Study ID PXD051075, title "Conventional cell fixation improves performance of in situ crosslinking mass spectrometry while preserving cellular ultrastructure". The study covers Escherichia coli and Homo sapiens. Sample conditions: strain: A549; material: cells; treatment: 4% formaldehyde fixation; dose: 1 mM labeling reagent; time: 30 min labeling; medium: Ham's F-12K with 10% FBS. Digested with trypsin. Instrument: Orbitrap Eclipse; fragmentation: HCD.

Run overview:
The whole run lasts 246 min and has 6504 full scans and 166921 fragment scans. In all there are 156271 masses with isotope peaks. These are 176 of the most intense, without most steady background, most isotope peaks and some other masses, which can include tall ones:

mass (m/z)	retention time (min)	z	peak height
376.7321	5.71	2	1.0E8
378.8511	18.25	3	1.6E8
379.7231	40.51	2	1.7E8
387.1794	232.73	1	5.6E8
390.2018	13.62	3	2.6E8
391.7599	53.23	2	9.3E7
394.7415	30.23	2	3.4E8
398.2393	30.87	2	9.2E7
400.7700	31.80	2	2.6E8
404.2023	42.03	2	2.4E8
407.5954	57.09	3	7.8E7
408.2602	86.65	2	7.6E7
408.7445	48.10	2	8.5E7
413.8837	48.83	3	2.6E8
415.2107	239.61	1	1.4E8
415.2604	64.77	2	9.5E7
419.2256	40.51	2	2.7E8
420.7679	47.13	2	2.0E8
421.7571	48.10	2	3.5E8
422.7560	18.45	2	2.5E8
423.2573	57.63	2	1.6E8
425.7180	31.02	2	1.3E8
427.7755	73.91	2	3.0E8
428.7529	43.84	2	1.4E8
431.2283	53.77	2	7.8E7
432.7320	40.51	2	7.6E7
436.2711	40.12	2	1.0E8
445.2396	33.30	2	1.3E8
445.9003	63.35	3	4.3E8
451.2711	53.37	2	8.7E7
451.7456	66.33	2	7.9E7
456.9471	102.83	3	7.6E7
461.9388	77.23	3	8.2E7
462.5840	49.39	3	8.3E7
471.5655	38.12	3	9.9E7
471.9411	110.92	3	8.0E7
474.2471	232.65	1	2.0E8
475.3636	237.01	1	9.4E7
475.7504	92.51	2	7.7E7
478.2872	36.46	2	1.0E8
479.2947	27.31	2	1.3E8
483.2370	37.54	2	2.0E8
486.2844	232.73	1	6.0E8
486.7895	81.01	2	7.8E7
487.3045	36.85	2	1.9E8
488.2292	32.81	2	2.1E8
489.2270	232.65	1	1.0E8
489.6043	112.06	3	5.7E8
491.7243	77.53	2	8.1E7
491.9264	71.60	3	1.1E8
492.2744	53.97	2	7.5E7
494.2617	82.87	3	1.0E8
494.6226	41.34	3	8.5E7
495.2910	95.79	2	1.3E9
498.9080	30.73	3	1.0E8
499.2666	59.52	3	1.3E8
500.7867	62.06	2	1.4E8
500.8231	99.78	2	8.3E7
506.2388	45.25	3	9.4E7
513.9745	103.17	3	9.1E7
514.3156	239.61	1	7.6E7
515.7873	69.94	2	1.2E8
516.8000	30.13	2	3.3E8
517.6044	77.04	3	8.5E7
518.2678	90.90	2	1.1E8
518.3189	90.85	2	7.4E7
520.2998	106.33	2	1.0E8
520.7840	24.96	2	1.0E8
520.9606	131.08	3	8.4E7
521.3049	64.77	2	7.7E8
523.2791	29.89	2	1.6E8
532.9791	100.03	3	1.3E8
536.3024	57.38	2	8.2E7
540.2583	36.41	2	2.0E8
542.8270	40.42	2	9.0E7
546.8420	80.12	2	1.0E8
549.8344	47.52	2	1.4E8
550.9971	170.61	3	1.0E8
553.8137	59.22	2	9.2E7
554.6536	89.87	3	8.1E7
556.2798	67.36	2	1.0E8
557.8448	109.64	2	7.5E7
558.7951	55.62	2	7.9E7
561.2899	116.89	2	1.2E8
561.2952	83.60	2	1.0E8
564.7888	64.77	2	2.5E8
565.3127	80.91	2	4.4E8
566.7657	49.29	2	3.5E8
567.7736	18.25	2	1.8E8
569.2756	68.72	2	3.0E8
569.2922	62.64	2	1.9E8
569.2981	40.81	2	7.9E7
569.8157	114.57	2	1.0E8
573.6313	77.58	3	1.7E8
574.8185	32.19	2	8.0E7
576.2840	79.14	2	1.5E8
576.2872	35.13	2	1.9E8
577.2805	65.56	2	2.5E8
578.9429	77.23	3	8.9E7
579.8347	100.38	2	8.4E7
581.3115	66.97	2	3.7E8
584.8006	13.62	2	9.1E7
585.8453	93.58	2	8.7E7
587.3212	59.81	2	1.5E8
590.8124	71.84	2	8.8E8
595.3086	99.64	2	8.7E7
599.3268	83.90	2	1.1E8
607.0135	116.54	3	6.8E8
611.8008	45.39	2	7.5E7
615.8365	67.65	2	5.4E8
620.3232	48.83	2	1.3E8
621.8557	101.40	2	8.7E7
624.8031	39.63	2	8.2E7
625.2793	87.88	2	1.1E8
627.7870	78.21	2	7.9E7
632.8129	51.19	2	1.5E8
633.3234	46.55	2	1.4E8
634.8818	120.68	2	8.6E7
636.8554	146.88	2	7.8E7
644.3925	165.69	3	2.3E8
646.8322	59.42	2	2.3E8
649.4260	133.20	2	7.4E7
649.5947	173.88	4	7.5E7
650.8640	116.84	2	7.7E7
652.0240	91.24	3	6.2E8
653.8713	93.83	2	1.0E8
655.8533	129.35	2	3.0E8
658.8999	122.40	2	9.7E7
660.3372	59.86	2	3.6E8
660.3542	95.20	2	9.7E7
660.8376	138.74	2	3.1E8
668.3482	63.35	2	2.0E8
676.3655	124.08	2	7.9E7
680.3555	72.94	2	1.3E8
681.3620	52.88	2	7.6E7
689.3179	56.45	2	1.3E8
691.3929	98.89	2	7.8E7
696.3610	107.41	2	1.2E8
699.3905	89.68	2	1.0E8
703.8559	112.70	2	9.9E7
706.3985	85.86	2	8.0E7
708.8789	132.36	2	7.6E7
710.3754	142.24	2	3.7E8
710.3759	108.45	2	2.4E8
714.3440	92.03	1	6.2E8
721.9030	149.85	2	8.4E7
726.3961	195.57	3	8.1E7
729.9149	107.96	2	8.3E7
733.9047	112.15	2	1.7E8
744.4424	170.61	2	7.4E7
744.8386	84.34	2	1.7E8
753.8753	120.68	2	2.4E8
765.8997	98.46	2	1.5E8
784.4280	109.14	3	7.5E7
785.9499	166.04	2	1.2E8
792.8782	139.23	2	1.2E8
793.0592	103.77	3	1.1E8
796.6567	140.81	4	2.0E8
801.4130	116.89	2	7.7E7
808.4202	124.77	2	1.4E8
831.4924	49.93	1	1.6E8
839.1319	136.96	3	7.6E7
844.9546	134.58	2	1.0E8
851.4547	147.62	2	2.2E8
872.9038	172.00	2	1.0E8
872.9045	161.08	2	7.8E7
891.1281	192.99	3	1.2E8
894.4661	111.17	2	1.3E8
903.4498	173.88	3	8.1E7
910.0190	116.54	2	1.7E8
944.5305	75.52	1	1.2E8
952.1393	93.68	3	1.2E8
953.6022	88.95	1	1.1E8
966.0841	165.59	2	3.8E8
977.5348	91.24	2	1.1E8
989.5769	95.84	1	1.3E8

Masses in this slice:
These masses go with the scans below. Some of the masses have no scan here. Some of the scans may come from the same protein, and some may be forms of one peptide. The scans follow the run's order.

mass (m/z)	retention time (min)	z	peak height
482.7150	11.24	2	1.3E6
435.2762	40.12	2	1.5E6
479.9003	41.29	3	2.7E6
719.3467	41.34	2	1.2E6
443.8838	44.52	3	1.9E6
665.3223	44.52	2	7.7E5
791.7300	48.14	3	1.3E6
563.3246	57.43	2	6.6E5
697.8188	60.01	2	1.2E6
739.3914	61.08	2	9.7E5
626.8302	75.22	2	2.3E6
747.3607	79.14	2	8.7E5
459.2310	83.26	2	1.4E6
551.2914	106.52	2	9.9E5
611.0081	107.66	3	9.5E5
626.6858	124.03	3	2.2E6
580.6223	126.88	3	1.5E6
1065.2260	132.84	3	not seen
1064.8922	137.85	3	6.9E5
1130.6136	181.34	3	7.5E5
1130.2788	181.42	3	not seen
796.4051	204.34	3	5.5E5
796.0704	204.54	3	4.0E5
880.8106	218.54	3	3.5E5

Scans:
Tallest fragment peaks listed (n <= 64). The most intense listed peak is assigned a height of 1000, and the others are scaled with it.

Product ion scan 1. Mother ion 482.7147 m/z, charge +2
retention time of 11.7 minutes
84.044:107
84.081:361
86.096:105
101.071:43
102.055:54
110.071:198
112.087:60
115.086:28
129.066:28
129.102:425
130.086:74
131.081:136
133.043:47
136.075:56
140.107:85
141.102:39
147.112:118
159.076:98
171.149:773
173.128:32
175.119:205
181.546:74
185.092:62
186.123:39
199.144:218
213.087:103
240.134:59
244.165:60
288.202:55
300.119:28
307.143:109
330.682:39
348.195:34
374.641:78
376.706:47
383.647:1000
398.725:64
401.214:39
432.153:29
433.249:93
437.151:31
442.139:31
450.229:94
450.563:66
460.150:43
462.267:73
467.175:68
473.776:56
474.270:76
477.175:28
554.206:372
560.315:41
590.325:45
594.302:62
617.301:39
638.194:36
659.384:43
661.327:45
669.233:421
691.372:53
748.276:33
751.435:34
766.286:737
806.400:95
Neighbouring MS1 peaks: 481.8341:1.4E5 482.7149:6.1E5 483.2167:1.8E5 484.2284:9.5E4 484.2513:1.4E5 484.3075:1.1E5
Peptide call: VVPDSC[Carbamidomethyl]C[Carbamidomethyl]K, 0.99
Peaks accounted for: {"y1": 147.11, "y2": 307.14, "y3": 467.18, "y4": 554.21, "y5": 669.23, "y6": 766.29, "y6²⁺": 383.65, "b2": 199.14, "y1-H2O": 129.10, "y1-NH3": 130.09, "y6-H2O": 748.28, "y6-H2O²⁺": 374.64, "a2": 171.15, "int. PD-CO": 185.09, "int. PD": 213.09, "int. PDS": 300.12, "int. PDSC[Carbamidomethyl]": 460.15, "Imm-K-NH3": 84.08, "Imm-C(cam)": 133.04}
Probably mixed in: SADTQSISR/2 at m/z 482.74, with b2 159.08, y1 175.12, y4 462.27, y5 590.33, y6 691.37, y7 806.40

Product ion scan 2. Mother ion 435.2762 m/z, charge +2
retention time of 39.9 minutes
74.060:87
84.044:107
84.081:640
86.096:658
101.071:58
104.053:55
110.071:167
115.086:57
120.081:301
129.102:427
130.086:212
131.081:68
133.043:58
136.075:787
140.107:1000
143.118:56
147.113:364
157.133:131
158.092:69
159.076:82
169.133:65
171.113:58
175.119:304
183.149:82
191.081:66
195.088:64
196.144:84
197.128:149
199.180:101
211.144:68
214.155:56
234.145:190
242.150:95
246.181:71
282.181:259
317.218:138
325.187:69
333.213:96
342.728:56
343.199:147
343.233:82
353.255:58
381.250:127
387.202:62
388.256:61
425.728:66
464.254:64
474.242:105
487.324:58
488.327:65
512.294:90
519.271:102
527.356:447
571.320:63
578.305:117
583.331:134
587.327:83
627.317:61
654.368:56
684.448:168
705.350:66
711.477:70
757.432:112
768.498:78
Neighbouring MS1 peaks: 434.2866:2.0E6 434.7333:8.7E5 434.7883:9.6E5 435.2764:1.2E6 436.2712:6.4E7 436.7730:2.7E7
Peptide call: TGK[Propionyl]PIAVK, 0.90
Peaks accounted for: {"y1": 147.11, "y2": 246.18, "y3": 317.22, "y5": 527.36, "y6": 711.48, "y7": 768.50, "b2": 159.08, "b3": 343.20, "y1-H2O": 129.10, "y1-NH3": 130.09, "b3-H2O": 325.19, "a1": 74.06, "a2": 131.08, "int. PIA": 282.18, "int. PIAV": 381.25, "Imm-K-NH3": 84.08, "Imm-L/I": 86.10}

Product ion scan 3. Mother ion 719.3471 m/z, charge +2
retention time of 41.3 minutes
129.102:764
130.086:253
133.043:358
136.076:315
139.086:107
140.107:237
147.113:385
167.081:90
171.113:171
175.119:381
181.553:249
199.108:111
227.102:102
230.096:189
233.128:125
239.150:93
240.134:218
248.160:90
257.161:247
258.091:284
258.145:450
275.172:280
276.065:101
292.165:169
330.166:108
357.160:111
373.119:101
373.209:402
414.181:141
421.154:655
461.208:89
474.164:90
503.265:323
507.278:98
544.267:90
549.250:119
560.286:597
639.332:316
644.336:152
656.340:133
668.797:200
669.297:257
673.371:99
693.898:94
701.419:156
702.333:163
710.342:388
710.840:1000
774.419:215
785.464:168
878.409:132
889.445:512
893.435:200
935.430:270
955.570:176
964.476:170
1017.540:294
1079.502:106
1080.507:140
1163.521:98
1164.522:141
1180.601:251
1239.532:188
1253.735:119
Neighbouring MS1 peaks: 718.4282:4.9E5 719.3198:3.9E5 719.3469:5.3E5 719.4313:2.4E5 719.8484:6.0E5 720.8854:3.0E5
Peptide call: C[Carbamidomethyl]PYKDTLGPMQK, 0.99
Peaks accounted for: {"y1": 147.11, "y2": 275.17, "y4": 503.27, "y5": 560.29, "y6": 673.37, "y7": 774.42, "y8": 889.45, "y9": 1017.54, "y10": 1180.60, "y11²⁺": 639.33, "b2": 258.09, "b3": 421.15, "b4": 549.25, "b7": 878.41, "b8": 935.43, "b10": 1163.52, "y1-H2O": 129.10, "y1-NH3": 130.09, "y2-H2O": 257.16, "y2-NH3": 258.15, "y6-NH3": 656.34, "a1": 133.04, "a2": 230.10, "p-H2O²⁺": 710.34, "p-NH3²⁺": 710.84, "int. LG": 171.11, "int. YK": 292.17, "int. DTL": 330.17, "int. PMQ": 357.16, "int. GPMQ": 414.18, "Imm-Y": 136.08, "b10 13C": 1164.52}

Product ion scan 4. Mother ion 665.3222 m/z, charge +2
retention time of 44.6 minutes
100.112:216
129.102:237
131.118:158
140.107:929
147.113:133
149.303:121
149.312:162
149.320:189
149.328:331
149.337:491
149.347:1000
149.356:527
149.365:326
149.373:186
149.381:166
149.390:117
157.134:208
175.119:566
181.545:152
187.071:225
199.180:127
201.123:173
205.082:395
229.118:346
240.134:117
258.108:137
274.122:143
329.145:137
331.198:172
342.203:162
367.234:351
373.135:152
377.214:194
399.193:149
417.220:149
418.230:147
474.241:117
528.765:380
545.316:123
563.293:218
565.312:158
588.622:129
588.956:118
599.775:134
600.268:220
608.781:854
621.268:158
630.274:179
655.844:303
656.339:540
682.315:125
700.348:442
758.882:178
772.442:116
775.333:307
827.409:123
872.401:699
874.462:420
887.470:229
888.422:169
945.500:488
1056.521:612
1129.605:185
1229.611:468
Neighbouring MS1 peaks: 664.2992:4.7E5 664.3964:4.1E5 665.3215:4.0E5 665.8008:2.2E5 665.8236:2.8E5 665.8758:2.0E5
Peptide call: IC[Carbamidomethyl]K[Propionyl]GDHWTTR, 0.90
Peaks accounted for: {"y1": 175.12, "y3": 377.21, "y4": 563.29, "y5": 700.35, "y7": 872.40, "y8": 1056.52, "y8²⁺": 528.77, "y9²⁺": 608.78, "b2": 274.12, "y9-H2O²⁺": 599.78, "y9-NH3²⁺": 600.27}

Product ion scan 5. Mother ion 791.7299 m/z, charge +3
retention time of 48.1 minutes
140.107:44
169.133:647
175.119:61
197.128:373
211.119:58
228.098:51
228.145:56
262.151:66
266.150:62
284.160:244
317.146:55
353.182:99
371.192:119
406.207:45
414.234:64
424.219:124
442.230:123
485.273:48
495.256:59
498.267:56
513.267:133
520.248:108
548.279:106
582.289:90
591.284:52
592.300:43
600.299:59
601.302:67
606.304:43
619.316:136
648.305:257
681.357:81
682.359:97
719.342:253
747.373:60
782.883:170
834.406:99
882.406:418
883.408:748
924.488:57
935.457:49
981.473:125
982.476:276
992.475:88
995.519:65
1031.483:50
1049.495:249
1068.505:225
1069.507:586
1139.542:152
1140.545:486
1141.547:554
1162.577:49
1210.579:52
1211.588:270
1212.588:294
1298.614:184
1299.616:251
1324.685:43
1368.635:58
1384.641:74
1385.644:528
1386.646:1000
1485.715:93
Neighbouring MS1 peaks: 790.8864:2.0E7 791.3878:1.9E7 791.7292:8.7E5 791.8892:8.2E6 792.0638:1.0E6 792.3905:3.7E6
Peptide call: ARPPSGSSK[Propionyl]ATDLGGTSQAGTSQR, 0.85
Peaks accounted for: {"y1": 175.12, "y5": 548.28, "y6": 619.32, "y7": 747.37, "y8": 834.41, "y9": 935.46, "y10": 992.48, "y11": 1049.50, "y12": 1162.58, "b2": 228.15, "b9": 924.49, "b10": 995.52, "b10²⁺": 498.27, "b12²⁺": 606.30, "b13": 1324.69, "y6-H2O": 601.30, "y11-H2O": 1031.48, "b2-NH3": 211.12}

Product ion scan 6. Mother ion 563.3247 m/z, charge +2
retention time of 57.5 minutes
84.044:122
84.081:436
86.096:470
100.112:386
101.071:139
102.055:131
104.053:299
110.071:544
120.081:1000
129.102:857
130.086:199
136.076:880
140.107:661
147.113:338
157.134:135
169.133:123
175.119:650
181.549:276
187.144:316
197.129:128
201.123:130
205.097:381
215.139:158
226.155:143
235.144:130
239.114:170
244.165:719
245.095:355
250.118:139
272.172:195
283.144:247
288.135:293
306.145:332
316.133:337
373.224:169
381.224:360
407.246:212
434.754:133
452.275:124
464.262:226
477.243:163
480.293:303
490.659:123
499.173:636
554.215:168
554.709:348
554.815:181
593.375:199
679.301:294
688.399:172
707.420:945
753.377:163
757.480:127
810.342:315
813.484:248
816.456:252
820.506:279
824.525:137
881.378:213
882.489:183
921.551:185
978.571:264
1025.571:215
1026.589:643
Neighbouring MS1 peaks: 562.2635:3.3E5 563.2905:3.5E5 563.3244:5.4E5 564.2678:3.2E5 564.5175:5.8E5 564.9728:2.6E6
Peptide call: FGTINIVHPK, 0.99
Peaks accounted for: {"y1": 147.11, "y2": 244.17, "y3": 381.22, "y4": 480.29, "y5": 593.38, "y6": 707.42, "y7": 820.51, "y8": 921.55, "y9": 978.57, "b2": 205.10, "b3": 306.15, "b8": 882.49, "y1-H2O": 129.10, "y1-NH3": 130.09, "y2-H2O": 226.16, "y8-H2O²⁺": 452.28, "b3-H2O": 288.14, "p-NH3²⁺": 554.82, "int. NIVH": 464.26, "Imm-K-NH3": 84.08, "Imm-L/I": 86.10, "Imm-H": 110.07, "Imm-F": 120.08}

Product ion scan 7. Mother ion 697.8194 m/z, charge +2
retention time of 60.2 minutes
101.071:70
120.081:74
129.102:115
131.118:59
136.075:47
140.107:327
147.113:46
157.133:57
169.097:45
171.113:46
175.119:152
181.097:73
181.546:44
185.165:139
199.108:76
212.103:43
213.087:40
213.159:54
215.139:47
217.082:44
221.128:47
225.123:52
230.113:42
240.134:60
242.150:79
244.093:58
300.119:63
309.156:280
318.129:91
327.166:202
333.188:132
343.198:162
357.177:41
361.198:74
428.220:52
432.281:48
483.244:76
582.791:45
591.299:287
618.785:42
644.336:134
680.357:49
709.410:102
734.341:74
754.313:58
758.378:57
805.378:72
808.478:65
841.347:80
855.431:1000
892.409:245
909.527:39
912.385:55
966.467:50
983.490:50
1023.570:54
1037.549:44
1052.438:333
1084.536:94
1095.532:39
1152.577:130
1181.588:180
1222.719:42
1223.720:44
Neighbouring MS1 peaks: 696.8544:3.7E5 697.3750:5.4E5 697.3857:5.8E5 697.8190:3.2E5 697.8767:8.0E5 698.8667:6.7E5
Peptide call: TGK[Propionyl]C[Carbamidomethyl]SAC[Carbamidomethyl]NVWR, 0.90
Peaks accounted for: {"y1": 175.12, "y2": 361.20, "y5": 734.34, "y6": 805.38, "y7": 892.41, "y8": 1052.44, "y9²⁺": 618.79, "b3": 343.20}

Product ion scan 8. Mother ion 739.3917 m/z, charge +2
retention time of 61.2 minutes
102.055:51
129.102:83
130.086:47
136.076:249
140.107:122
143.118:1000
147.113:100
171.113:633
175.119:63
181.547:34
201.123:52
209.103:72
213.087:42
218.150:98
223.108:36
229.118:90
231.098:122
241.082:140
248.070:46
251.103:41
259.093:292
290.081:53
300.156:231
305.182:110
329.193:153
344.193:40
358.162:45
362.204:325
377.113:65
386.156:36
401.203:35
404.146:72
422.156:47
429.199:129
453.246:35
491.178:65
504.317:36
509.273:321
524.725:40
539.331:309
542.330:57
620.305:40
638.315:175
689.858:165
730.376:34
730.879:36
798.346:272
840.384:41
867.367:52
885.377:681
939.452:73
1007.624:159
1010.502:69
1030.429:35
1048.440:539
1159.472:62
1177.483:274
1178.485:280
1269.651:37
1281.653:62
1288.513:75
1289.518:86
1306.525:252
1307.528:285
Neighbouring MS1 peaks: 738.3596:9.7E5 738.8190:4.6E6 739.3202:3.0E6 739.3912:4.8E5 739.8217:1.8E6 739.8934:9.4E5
Peptide call: VPSK[Propionyl]NQNDPLPGR, 0.35
Peaks accounted for: {"y1": 175.12, "y3": 329.19, "y5": 539.33, "y9": 1010.50, "y11": 1281.65, "y12²⁺": 689.86, "b8": 939.45, "p-NH3²⁺": 730.88}

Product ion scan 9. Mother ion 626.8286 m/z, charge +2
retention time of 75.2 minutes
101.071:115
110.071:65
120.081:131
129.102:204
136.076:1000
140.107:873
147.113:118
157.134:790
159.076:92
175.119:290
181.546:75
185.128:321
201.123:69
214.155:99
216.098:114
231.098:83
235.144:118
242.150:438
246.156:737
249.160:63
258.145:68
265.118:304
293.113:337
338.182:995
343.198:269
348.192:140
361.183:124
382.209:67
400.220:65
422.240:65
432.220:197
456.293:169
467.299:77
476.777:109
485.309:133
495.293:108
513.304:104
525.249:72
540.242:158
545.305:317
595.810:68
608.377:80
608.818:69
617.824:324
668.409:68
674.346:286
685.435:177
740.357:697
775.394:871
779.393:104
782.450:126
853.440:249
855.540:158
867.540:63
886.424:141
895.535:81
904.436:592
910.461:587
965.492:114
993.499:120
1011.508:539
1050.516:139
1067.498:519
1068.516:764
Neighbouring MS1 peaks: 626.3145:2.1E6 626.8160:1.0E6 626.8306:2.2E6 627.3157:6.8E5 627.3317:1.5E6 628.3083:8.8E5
Peptide call: K[Propionyl]GTGLLSSDYR, 0.85
Peaks accounted for: {"y1": 175.12, "y2": 338.18, "y4": 540.24, "y6": 740.36, "y7": 853.44, "y8": 910.46, "y9": 1011.51, "b2": 242.15, "b3": 343.20, "b4": 400.22, "b5": 513.30, "y9-H2O": 993.50, "y10-H2O": 1050.52, "b4-H2O": 382.21, "b5-H2O": 495.29, "b6-H2O": 608.38, "a1": 157.13, "a2": 214.16, "a5": 485.31, "p-H2O²⁺": 617.82, "int. GT": 159.08, "int. LS": 201.12, "int. GTG": 216.10, "Imm-Y": 136.08}

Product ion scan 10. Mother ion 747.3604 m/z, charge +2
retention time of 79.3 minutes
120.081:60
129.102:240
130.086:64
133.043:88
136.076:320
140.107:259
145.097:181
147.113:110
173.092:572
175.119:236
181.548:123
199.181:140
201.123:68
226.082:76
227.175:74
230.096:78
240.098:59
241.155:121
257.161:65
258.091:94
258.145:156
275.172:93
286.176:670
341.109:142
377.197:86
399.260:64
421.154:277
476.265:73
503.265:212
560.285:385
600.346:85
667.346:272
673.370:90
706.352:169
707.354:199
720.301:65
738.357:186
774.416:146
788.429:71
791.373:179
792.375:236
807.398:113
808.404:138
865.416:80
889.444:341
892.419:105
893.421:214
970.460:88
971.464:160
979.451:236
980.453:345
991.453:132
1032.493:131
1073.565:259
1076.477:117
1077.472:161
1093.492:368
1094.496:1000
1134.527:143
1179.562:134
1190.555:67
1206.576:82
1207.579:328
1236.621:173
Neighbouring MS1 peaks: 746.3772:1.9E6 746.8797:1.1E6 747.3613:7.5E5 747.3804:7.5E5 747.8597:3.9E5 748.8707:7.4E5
Relative to scan 3, this peptide measures about 56.03 Da heavier. Recurring here: that scan's b3, y1, y2, y4, y5, y6, y7 and y8. Shifted by that mass, divided by the ion's charge: that scan's b8 to 991.45, y9 to 1073.57, y10 to 1236.62, y11²⁺ to 667.35.
Peptide call: C[Carbamidomethyl]PYK[Propionyl]DTLGPMQK, 0.90
Peaks accounted for: {"y1": 147.11, "y2": 275.17, "y4": 503.27, "y5": 560.29, "y6": 673.37, "y7": 774.42, "y8": 889.44, "y9": 1073.57, "y10": 1236.62, "y11²⁺": 667.35, "b2": 258.09, "b3": 421.15, "b5": 720.30, "b8": 991.45, "y1-H2O": 129.10, "y1-NH3": 130.09, "y2-H2O": 257.16, "y2-NH3": 258.15, "a1": 133.04, "a2": 230.10, "p-H2O²⁺": 738.36, "Imm-Y": 136.08}

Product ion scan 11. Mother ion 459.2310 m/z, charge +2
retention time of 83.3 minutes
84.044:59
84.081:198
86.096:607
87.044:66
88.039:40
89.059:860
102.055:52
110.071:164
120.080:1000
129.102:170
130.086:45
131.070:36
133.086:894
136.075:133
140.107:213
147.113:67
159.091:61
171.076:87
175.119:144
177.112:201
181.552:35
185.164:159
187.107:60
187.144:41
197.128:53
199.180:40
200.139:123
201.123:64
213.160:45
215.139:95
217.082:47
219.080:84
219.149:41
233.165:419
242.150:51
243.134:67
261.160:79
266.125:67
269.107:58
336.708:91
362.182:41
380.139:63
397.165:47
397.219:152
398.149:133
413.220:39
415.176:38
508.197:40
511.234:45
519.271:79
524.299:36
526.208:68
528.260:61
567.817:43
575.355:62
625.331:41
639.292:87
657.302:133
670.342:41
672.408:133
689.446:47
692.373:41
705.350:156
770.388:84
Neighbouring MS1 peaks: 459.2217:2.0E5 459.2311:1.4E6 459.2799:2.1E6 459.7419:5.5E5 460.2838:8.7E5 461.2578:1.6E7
Peptide call: FLEMHQL, 0.95
Peaks accounted for: {"y3": 397.22, "y4": 528.26, "y5": 657.30, "y6": 770.39, "b2": 261.16, "y2-H2O": 242.15, "y2-NH3": 243.13, "y4-NH3": 511.23, "y5-H2O": 639.29, "a2": 233.17, "int. EMH-H2O": 380.14, "int. MHQ": 397.17, "int. EMH": 398.15, "int. EMHQ": 526.21, "Imm-E-H2O": 84.04, "Imm-L/I": 86.10, "Imm-E": 102.06, "Imm-H": 110.07, "Imm-F": 120.08}

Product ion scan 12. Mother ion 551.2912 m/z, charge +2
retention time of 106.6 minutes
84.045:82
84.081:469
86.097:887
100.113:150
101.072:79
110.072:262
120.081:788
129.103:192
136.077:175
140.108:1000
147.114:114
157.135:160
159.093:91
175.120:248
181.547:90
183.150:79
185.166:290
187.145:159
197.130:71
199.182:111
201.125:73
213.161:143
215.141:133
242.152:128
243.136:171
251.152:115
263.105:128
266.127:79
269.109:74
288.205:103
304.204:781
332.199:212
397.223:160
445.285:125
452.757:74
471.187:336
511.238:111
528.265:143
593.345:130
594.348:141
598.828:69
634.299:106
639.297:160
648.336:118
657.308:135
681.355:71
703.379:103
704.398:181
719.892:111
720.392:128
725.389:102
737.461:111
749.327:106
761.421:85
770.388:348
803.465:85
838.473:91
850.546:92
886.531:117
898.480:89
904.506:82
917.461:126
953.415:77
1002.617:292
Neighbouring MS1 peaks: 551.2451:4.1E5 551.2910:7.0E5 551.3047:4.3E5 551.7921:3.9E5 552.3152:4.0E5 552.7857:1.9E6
Relative to scan 11, this peptide measures about 184.12 Da heavier. The peaks in common include scan 11's y3, y4, y5 and y6. Moved by the same mass: scan 11's b2 to 445.29 (b3 here).
Peptide call: K[Propionyl]FLEMHQL, 0.90
Peaks accounted for: {"y3": 397.22, "y4": 528.27, "y5": 657.31, "y6": 770.39, "y7": 917.46, "b2": 332.20, "b3": 445.29, "y2-H2O": 242.15, "y2-NH3": 243.14, "y4-NH3": 511.24, "y5-H2O": 639.30, "a1": 157.14, "a2": 304.20, "Imm-E-H2O": 84.05, "Imm-L/I": 86.10, "Imm-Q": 101.07, "Imm-H": 110.07, "Imm-F": 120.08}

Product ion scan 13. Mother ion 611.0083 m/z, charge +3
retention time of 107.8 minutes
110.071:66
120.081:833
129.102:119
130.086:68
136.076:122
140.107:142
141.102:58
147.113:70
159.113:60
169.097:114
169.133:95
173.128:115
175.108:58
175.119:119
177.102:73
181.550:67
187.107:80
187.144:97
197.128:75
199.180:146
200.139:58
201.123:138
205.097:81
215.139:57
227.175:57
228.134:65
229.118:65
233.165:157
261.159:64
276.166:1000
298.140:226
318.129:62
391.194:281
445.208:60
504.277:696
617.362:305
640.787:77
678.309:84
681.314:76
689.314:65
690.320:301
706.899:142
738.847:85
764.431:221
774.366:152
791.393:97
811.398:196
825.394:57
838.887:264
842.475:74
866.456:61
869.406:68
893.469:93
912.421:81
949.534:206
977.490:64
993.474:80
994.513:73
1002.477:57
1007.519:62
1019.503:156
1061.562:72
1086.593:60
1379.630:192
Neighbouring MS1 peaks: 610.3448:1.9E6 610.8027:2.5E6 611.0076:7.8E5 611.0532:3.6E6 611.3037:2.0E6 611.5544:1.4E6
Peptide call: FGTINIVHPK[Propionyl]LGSYTK, 0.35
Peaks accounted for: {"y1": 147.11, "y8": 949.53, "y9": 1086.59, "y12²⁺": 706.90, "y15²⁺": 842.48, "b2": 205.10, "y1-H2O": 129.10, "y1-NH3": 130.09, "a2": 177.10, "Imm-H": 110.07, "Imm-F": 120.08, "Imm-Y": 136.08}

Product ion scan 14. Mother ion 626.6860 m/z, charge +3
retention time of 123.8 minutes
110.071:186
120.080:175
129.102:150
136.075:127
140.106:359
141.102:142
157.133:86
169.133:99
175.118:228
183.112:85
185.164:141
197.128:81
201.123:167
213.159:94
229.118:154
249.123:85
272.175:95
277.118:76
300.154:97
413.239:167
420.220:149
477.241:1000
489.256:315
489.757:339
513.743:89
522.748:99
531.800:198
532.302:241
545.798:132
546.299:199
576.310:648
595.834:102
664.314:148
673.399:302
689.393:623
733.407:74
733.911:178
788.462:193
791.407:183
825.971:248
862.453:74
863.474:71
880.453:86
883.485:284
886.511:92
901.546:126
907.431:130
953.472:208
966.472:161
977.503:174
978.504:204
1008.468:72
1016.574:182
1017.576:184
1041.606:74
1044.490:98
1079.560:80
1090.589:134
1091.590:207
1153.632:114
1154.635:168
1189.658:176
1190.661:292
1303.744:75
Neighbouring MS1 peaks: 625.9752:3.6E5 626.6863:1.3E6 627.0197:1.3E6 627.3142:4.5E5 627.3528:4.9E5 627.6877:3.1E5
Peptide call: IDLSFLIDGSTSIGKRR, 0.90
Peaks accounted for: {"y1": 175.12, "y11": 1189.66, "b2": 229.12, "b6": 689.39, "y8-H2O": 886.51, "a2": 201.12, "Imm-F": 120.08}

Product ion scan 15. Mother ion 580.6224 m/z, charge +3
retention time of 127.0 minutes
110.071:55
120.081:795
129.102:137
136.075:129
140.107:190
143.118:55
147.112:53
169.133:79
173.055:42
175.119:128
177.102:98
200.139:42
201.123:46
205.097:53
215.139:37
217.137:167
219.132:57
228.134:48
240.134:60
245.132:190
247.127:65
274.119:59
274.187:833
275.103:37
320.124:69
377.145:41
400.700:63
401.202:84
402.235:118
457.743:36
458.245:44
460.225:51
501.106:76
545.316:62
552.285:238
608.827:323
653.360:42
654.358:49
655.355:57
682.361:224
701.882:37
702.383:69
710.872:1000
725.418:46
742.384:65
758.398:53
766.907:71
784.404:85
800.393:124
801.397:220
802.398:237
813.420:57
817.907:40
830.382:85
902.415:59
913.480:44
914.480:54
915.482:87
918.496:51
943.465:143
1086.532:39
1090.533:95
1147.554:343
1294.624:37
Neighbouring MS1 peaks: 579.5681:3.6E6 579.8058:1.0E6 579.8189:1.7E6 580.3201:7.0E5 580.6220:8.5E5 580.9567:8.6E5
Peptide call: DGFGFIK[Propionyl]C[Carbamidomethyl]VDRDVR, 0.90
Peaks accounted for: {"y1": 175.12, "y2": 274.19, "y4": 545.32, "y7²⁺": 460.23, "y8²⁺": 552.29, "y9²⁺": 608.83, "y10²⁺": 682.36, "y11²⁺": 710.87, "y12²⁺": 784.40, "b2": 173.06, "b3": 320.12, "b4": 377.15, "y6-NH3": 742.38, "y7-NH3": 902.42, "y8-NH3": 1086.53, "int. GF-CO": 177.10, "int. GF": 205.10, "int. IK[Propionyl]C[Carbamidomethyl]": 458.25, "Imm-F": 120.08}

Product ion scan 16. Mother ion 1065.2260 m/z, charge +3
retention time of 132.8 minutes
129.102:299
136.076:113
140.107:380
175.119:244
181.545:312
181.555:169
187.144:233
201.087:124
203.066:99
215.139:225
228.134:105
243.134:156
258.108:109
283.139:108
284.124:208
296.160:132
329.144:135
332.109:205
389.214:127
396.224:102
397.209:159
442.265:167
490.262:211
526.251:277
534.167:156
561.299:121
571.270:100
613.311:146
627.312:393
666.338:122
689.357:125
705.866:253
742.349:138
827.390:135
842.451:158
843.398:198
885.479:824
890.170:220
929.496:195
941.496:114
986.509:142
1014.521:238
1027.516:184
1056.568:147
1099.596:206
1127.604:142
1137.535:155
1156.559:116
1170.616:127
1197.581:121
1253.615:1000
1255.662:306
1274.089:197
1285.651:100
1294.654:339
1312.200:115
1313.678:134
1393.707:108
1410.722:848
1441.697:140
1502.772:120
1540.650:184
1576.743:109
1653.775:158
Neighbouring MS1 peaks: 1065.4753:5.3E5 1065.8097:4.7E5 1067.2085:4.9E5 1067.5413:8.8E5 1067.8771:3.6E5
Peptide call: ELAEQLGLSTGEKEK[Propionyl]LPGELEPVQATQNK via the M+1 peak, 0.20; else ELAEQLGLSTGEK[Propionyl]EKLPGELEPVQATQNK via the M+1 peak, 0.20
Peaks accounted for (best match): {"y3": 389.21, "y4": 490.26, "y5": 561.30, "y6": 689.36, "y8": 885.48, "y9": 1014.52, "y10": 1127.60, "y12": 1313.68, "y13": 1410.72, "y13²⁺": 705.87, "b2": 243.13, "b5": 571.27, "b9": 941.50, "y1-H2O": 129.10, "y13-NH3": 1393.71, "b3-H2O": 296.16, "a2": 215.14, "int. PGE": 284.12, "int. AEQ": 329.14, "int. PVQA": 396.22, "int. LPGE": 397.21, "int. KEK[Propionyl]": 442.27, "int. PGELE": 526.25}

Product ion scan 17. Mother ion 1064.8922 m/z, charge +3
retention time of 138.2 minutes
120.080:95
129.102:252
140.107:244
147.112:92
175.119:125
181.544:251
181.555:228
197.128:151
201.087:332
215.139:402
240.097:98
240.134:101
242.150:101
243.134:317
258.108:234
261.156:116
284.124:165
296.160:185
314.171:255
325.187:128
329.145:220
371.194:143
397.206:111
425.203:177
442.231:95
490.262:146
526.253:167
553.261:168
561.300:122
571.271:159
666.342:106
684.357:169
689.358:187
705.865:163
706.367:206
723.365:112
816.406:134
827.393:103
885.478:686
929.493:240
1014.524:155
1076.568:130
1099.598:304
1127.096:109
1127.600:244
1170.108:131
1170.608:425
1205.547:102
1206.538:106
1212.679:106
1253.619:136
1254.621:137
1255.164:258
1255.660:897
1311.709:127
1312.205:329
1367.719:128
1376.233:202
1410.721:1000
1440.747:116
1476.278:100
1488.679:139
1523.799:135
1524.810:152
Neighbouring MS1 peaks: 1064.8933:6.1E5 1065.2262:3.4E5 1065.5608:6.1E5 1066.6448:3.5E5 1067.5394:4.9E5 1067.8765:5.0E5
Peptide call: ELAEQLGLSTGEKEK[Propionyl]LPGELEPVQATQNK, 0.50; else ELAEQLGLSTGEK[Propionyl]EKLPGELEPVQATQNK, 0.40
Peaks accounted for (best match): {"y1": 147.11, "y2": 261.16, "y4": 490.26, "y5": 561.30, "y6": 689.36, "y8": 885.48, "y9": 1014.52, "y10": 1127.60, "y13": 1410.72, "y13²⁺": 705.87, "y14": 1523.80, "y21²⁺": 1170.11, "y23²⁺": 1255.16, "y24²⁺": 1311.71, "b2": 243.13, "b3": 314.17, "b5": 571.27, "b6": 684.36, "y1-H2O": 129.10, "b3-H2O": 296.16, "b4-H2O": 425.20, "b5-H2O": 553.26, "b6-H2O": 666.34, "b7-H2O": 723.37, "a2": 215.14, "int. PV": 197.13, "int. AE": 201.09, "int. EQ-H2O": 240.10, "int. QL": 242.15, "int. EQ": 258.11, "int. PGE": 284.12, "int. PVQ": 325.19, "int. AEQ": 329.15, "int. EQL": 371.19, "int. LPGE": 397.21, "int. LAEQ": 442.23, "int. PGELE": 526.25, "y13²⁺ 13C": 706.37, "y24²⁺ 13C": 1312.21, "y14 13C": 1524.81}

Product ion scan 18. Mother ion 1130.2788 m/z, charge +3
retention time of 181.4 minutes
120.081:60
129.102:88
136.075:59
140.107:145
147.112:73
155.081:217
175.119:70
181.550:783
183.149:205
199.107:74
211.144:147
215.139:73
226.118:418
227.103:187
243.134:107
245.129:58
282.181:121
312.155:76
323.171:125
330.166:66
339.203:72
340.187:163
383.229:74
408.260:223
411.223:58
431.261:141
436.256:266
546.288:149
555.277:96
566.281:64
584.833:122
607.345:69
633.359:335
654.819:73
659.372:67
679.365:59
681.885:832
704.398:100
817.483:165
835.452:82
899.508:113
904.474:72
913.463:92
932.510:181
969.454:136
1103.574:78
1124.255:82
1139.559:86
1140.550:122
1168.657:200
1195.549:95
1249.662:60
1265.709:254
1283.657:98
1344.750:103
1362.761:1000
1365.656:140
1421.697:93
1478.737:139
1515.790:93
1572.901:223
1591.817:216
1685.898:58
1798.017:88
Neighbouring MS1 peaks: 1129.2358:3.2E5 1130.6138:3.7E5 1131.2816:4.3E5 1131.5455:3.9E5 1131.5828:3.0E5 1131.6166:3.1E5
Peptide call: GIPLATGDTSPEPELLPGAPLPPPK[Carbamidomethyl]EVINGNIK, 0.35
Peaks accounted for: {"y1": 147.11, "y4": 431.26, "y10": 1168.66, "y10²⁺": 584.83, "y11": 1265.71, "y11²⁺": 633.36, "y12": 1362.76, "y12²⁺": 681.89, "y14": 1572.90, "y17": 1798.02, "y17²⁺": 899.51, "b10": 913.46, "b12": 1139.56, "b14": 1365.66, "b15": 1478.74, "b16": 1591.82, "y1-H2O": 129.10, "y12-H2O": 1344.75, "int. PG": 155.08, "int. IP-CO": 183.15, "int. PE-CO": 199.11, "int. IP": 211.14, "int. EL-CO": 215.14, "int. PGA": 226.12, "int. PE": 227.10, "int. EL": 243.13, "int. PLA": 282.18, "int. PGAP": 323.17, "int. LPGA": 339.20, "int. PEL": 340.19, "int. PLAT": 383.23, "int. PGAPL": 436.26, "int. PLATGD": 555.28, "int. PEPEL": 566.28, "int. PELLPG": 607.35, "int. PEPELL": 679.37}

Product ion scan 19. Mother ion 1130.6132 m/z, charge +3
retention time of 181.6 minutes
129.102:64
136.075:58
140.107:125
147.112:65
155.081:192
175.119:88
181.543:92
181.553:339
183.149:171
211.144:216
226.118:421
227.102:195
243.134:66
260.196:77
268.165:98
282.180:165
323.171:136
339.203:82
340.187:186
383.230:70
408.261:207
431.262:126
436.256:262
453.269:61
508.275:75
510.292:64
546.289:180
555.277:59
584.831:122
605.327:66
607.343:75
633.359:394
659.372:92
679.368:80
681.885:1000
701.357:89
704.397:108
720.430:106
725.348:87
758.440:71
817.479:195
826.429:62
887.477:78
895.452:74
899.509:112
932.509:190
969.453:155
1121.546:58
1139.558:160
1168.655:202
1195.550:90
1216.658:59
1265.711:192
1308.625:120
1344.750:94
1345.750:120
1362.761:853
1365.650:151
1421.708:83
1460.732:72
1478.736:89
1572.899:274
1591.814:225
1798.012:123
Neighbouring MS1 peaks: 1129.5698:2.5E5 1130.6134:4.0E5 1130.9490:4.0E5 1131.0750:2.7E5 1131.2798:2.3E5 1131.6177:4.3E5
Peptide call: GIPLATGDTSPEPELLPGAPLPPPK[Propionyl]EVIN[Deamidated]GNIK via the M+1 peak, 0.40
Peaks accounted for: {"y1": 147.11, "y2": 260.20, "y4": 431.26, "y5": 546.29, "y6": 659.37, "y7": 758.44, "y8": 887.48, "y10": 1168.66, "y10²⁺": 584.83, "y11": 1265.71, "y11²⁺": 633.36, "y12": 1362.76, "y12²⁺": 681.89, "y14": 1572.90, "y17": 1798.01, "y17²⁺": 899.51, "b3": 268.17, "b9": 826.43, "b12": 1139.56, "b14": 1365.65, "b15": 1478.74, "b16": 1591.81, "y1-H2O": 129.10, "y12-H2O": 1344.75, "b10-H2O": 895.45, "b12-H2O": 1121.55, "b15-H2O": 1460.73, "int. PG": 155.08, "int. IP-CO": 183.15, "int. IP": 211.14, "int. PGA": 226.12, "int. PE": 227.10, "int. EL": 243.13, "int. PK[Propionyl]": 282.18, "int. PGAP": 323.17, "int. LPGA": 339.20, "int. PEL": 340.19, "int. PLAT": 383.23, "int. PGAPL": 436.26, "int. PELL": 453.27, "int. PPK[Propionyl]E": 508.28, "int. PK[Propionyl]EV": 510.29, "int. PLATGD": 555.28, "int. PPPK[Propionyl]E": 605.33, "int. PPK[Propionyl]EV": 607.34, "int. PEPELL": 679.37, "int. PPPK[Propionyl]EV": 704.40, "int. PPK[Propionyl]EVI": 720.43, "y12-H2O 13C": 1345.75}

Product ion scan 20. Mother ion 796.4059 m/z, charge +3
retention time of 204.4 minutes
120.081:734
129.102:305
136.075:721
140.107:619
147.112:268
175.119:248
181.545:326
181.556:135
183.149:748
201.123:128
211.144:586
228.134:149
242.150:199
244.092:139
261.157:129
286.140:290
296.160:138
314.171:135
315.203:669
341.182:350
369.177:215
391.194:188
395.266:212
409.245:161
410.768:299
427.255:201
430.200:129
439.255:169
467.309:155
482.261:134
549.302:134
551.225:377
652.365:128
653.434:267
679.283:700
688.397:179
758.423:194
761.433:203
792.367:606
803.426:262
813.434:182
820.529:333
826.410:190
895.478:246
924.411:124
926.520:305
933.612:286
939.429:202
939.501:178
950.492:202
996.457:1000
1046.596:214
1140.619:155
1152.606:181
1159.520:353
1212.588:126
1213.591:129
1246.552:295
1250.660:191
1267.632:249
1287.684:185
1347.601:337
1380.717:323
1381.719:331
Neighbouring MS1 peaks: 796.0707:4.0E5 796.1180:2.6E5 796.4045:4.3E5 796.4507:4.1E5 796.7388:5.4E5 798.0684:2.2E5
Peptide call: ETGVIEK[Propionyl]LLTSYGFIQC[Carbamidomethyl]SER via the M+1 peak, 0.90
Peaks accounted for: {"y1": 175.12, "y3": 391.19, "y4": 551.23, "y5": 679.28, "y6": 792.37, "y7": 939.43, "y8": 996.46, "y9": 1159.52, "y10": 1246.55, "y11": 1347.60, "b7": 813.43, "b8": 926.52, "b4-H2O": 369.18, "b5-H2O": 482.26, "int. IEK[Propionyl]-H2O": 409.25, "int. IEK[Propionyl]": 427.26, "Imm-F": 120.08, "Imm-Y": 136.08}

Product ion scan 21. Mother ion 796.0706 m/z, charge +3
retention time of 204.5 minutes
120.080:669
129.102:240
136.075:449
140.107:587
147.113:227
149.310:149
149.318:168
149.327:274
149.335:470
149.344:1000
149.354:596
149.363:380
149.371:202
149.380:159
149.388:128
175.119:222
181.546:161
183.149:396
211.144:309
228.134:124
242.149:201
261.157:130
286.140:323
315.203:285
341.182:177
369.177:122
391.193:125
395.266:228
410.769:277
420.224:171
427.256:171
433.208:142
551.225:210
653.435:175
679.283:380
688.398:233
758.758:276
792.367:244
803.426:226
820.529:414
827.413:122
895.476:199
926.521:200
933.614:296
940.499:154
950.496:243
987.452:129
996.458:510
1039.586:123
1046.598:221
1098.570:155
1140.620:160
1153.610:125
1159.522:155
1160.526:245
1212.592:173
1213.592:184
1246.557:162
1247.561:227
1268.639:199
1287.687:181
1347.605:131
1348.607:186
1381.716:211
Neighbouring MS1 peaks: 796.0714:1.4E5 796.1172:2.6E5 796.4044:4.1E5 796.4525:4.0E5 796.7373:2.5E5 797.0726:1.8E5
Peptide call: ETGVIEK[Propionyl]LLTSYGFIQC[Carbamidomethyl]SER, 0.85
Peaks accounted for: {"y1": 175.12, "y3": 391.19, "y4": 551.23, "y5": 679.28, "y6": 792.37, "y8": 996.46, "y9": 1159.52, "y10": 1246.56, "y11": 1347.61, "b8": 926.52, "b4-H2O": 369.18, "int. IEK[Propionyl]": 427.26, "Imm-F": 120.08, "Imm-Y": 136.08, "y10 13C": 1247.56, "y11 13C": 1348.61}

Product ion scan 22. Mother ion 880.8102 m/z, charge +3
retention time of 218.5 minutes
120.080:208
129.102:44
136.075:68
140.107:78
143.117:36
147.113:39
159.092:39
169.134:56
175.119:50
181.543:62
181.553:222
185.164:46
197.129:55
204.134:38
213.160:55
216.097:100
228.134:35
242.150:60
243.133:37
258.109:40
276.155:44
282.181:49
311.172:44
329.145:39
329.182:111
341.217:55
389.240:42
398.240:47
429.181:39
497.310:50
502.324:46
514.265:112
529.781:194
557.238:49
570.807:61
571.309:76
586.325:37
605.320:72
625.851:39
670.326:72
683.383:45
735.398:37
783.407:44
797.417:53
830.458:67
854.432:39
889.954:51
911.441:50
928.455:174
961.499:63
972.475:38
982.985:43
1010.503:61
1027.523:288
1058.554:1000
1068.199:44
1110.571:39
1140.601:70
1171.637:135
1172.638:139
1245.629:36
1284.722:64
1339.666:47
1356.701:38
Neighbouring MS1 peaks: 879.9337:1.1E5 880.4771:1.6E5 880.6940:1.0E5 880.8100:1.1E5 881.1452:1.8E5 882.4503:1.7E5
Peptide call: ESLDNRGRVISELLTPLQAELMR, 0.80; else ESLDNRGRVISELLPTLQAELMR, 0.05
Peaks accounted for (best match): {"y1": 175.12, "y9": 1058.55, "y9²⁺": 529.78, "y10": 1171.64, "y10²⁺": 586.33, "y11": 1284.72, "b8": 928.46, "b9": 1027.52, "b9²⁺": 514.27, "b10": 1140.60, "b10²⁺": 570.81, "b12": 1356.70, "b13²⁺": 735.40, "b8-NH3": 911.44, "b9-NH3": 1010.50, "b11-H2O²⁺": 605.32, "b12-NH3": 1339.67, "b12-NH3²⁺": 670.33, "b14-NH3²⁺": 783.41, "int. LQ": 242.15, "int. EL": 243.13, "int. QAE": 329.15, "b10²⁺ 13C": 571.31, "y10 13C": 1172.64}
Probably mixed in: VLQGVNGEMVLSQLLPMAEQLLEK/3 at m/z 880.48, with y1 147.11, b2 213.16, y2 276.16, b3 341.22, y3 389.24, b4 398.24, y4 502.32, y7 830.46, y8 961.50

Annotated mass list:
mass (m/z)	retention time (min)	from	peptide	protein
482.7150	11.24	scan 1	VVPDSC[Carbamidomethyl]C[Carbamidomethyl]K	CD151
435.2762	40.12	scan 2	TGK[Propionyl]PIAVK	CSDE1
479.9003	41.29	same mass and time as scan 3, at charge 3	C[Carbamidomethyl]PYKDTLGPMQK	EIF3G
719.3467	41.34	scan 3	C[Carbamidomethyl]PYKDTLGPMQK	EIF3G
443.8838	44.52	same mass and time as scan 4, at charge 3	IC[Carbamidomethyl]K[Propionyl]GDHWTTR	EIF3G
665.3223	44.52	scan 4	IC[Carbamidomethyl]K[Propionyl]GDHWTTR	EIF3G
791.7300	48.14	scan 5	ARPPSGSSK[Propionyl]ATDLGGTSQAGTSQR	ZC3HAV1
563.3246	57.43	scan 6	FGTINIVHPK	PSAT1
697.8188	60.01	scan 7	TGK[Propionyl]C[Carbamidomethyl]SAC[Carbamidomethyl]NVWR	CSDE1
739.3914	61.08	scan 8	VPSK[Propionyl]NQNDPLPGR (only a guess)	CSDE1, if the peptide is right
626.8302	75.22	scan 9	K[Propionyl]GTGLLSSDYR	ZC3HAV1
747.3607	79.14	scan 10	C[Carbamidomethyl]PYK[Propionyl]DTLGPMQK	EIF3G
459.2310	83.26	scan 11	FLEMHQL	PSAT1
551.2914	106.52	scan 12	K[Propionyl]FLEMHQL	PSAT1
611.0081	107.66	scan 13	FGTINIVHPK[Propionyl]LGSYTK (only a guess)	PSAT1, if the peptide is right
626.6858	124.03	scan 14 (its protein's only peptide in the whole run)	IDLSFLIDGSTSIGKRR	VIT (rests on one peptide)
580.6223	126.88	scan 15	DGFGFIK[Propionyl]C[Carbamidomethyl]VDRDVR	CSDE1
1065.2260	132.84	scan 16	ELAEQLGLSTGEKEK[Propionyl]LPGELEPVQATQNK via the M+1 peak (only a guess)	EIF3G, if the peptide is right
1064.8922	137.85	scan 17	ELAEQLGLSTGEKEK[Propionyl]LPGELEPVQATQNK (site uncertain)	EIF3G
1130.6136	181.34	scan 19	GIPLATGDTSPEPELLPGAPLPPPK[Propionyl]EVIN[Deamidated]GNIK via the M+1 peak (only a guess)	EIF3G, if the peptide is right
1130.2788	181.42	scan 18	GIPLATGDTSPEPELLPGAPLPPPK[Carbamidomethyl]EVINGNIK (only a guess)	EIF3G, if the peptide is right
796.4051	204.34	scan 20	ETGVIEK[Propionyl]LLTSYGFIQC[Carbamidomethyl]SER via the M+1 peak	CSDE1
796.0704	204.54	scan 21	ETGVIEK[Propionyl]LLTSYGFIQC[Carbamidomethyl]SER	CSDE1
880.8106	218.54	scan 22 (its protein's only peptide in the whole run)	ESLDNRGRVISELLTPLQAELMR (uncertain)	PRAMEF19, if the peptide is right (rests on one peptide)

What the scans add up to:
- Scans 2, 7, 15, 20 and 21: 4 peptides of Cold shock domain-containing protein E1 (CSDE1, O75534). These scans cover residues 26-45, 79-86, 358-371 and 727-737 of its 798 residues. Scan 8 may belong here too.
- Scans 3, 4, 10 and 17: 3 peptides of Eukaryotic translation initiation factor 3 subunit G (EIF3G, O75821). These scans cover residues 159-209 of its 320 residues. Scans 16, 18 and 19 may belong here too.
- Scans 5 and 9: 2 peptides of Zinc finger CCCH-type antiviral protein 1 (ZC3HAV1, Q7Z2W4). These scans cover residues 306-329 and 401-411 of its 902 residues.
- Scans 6, 11 and 12: 3 peptides of Phosphoserine aminotransferase (PSAT1, Q9Y617). These scans cover residues 118-127 and 363-370 of its 370 residues. Scan 13 may belong here too.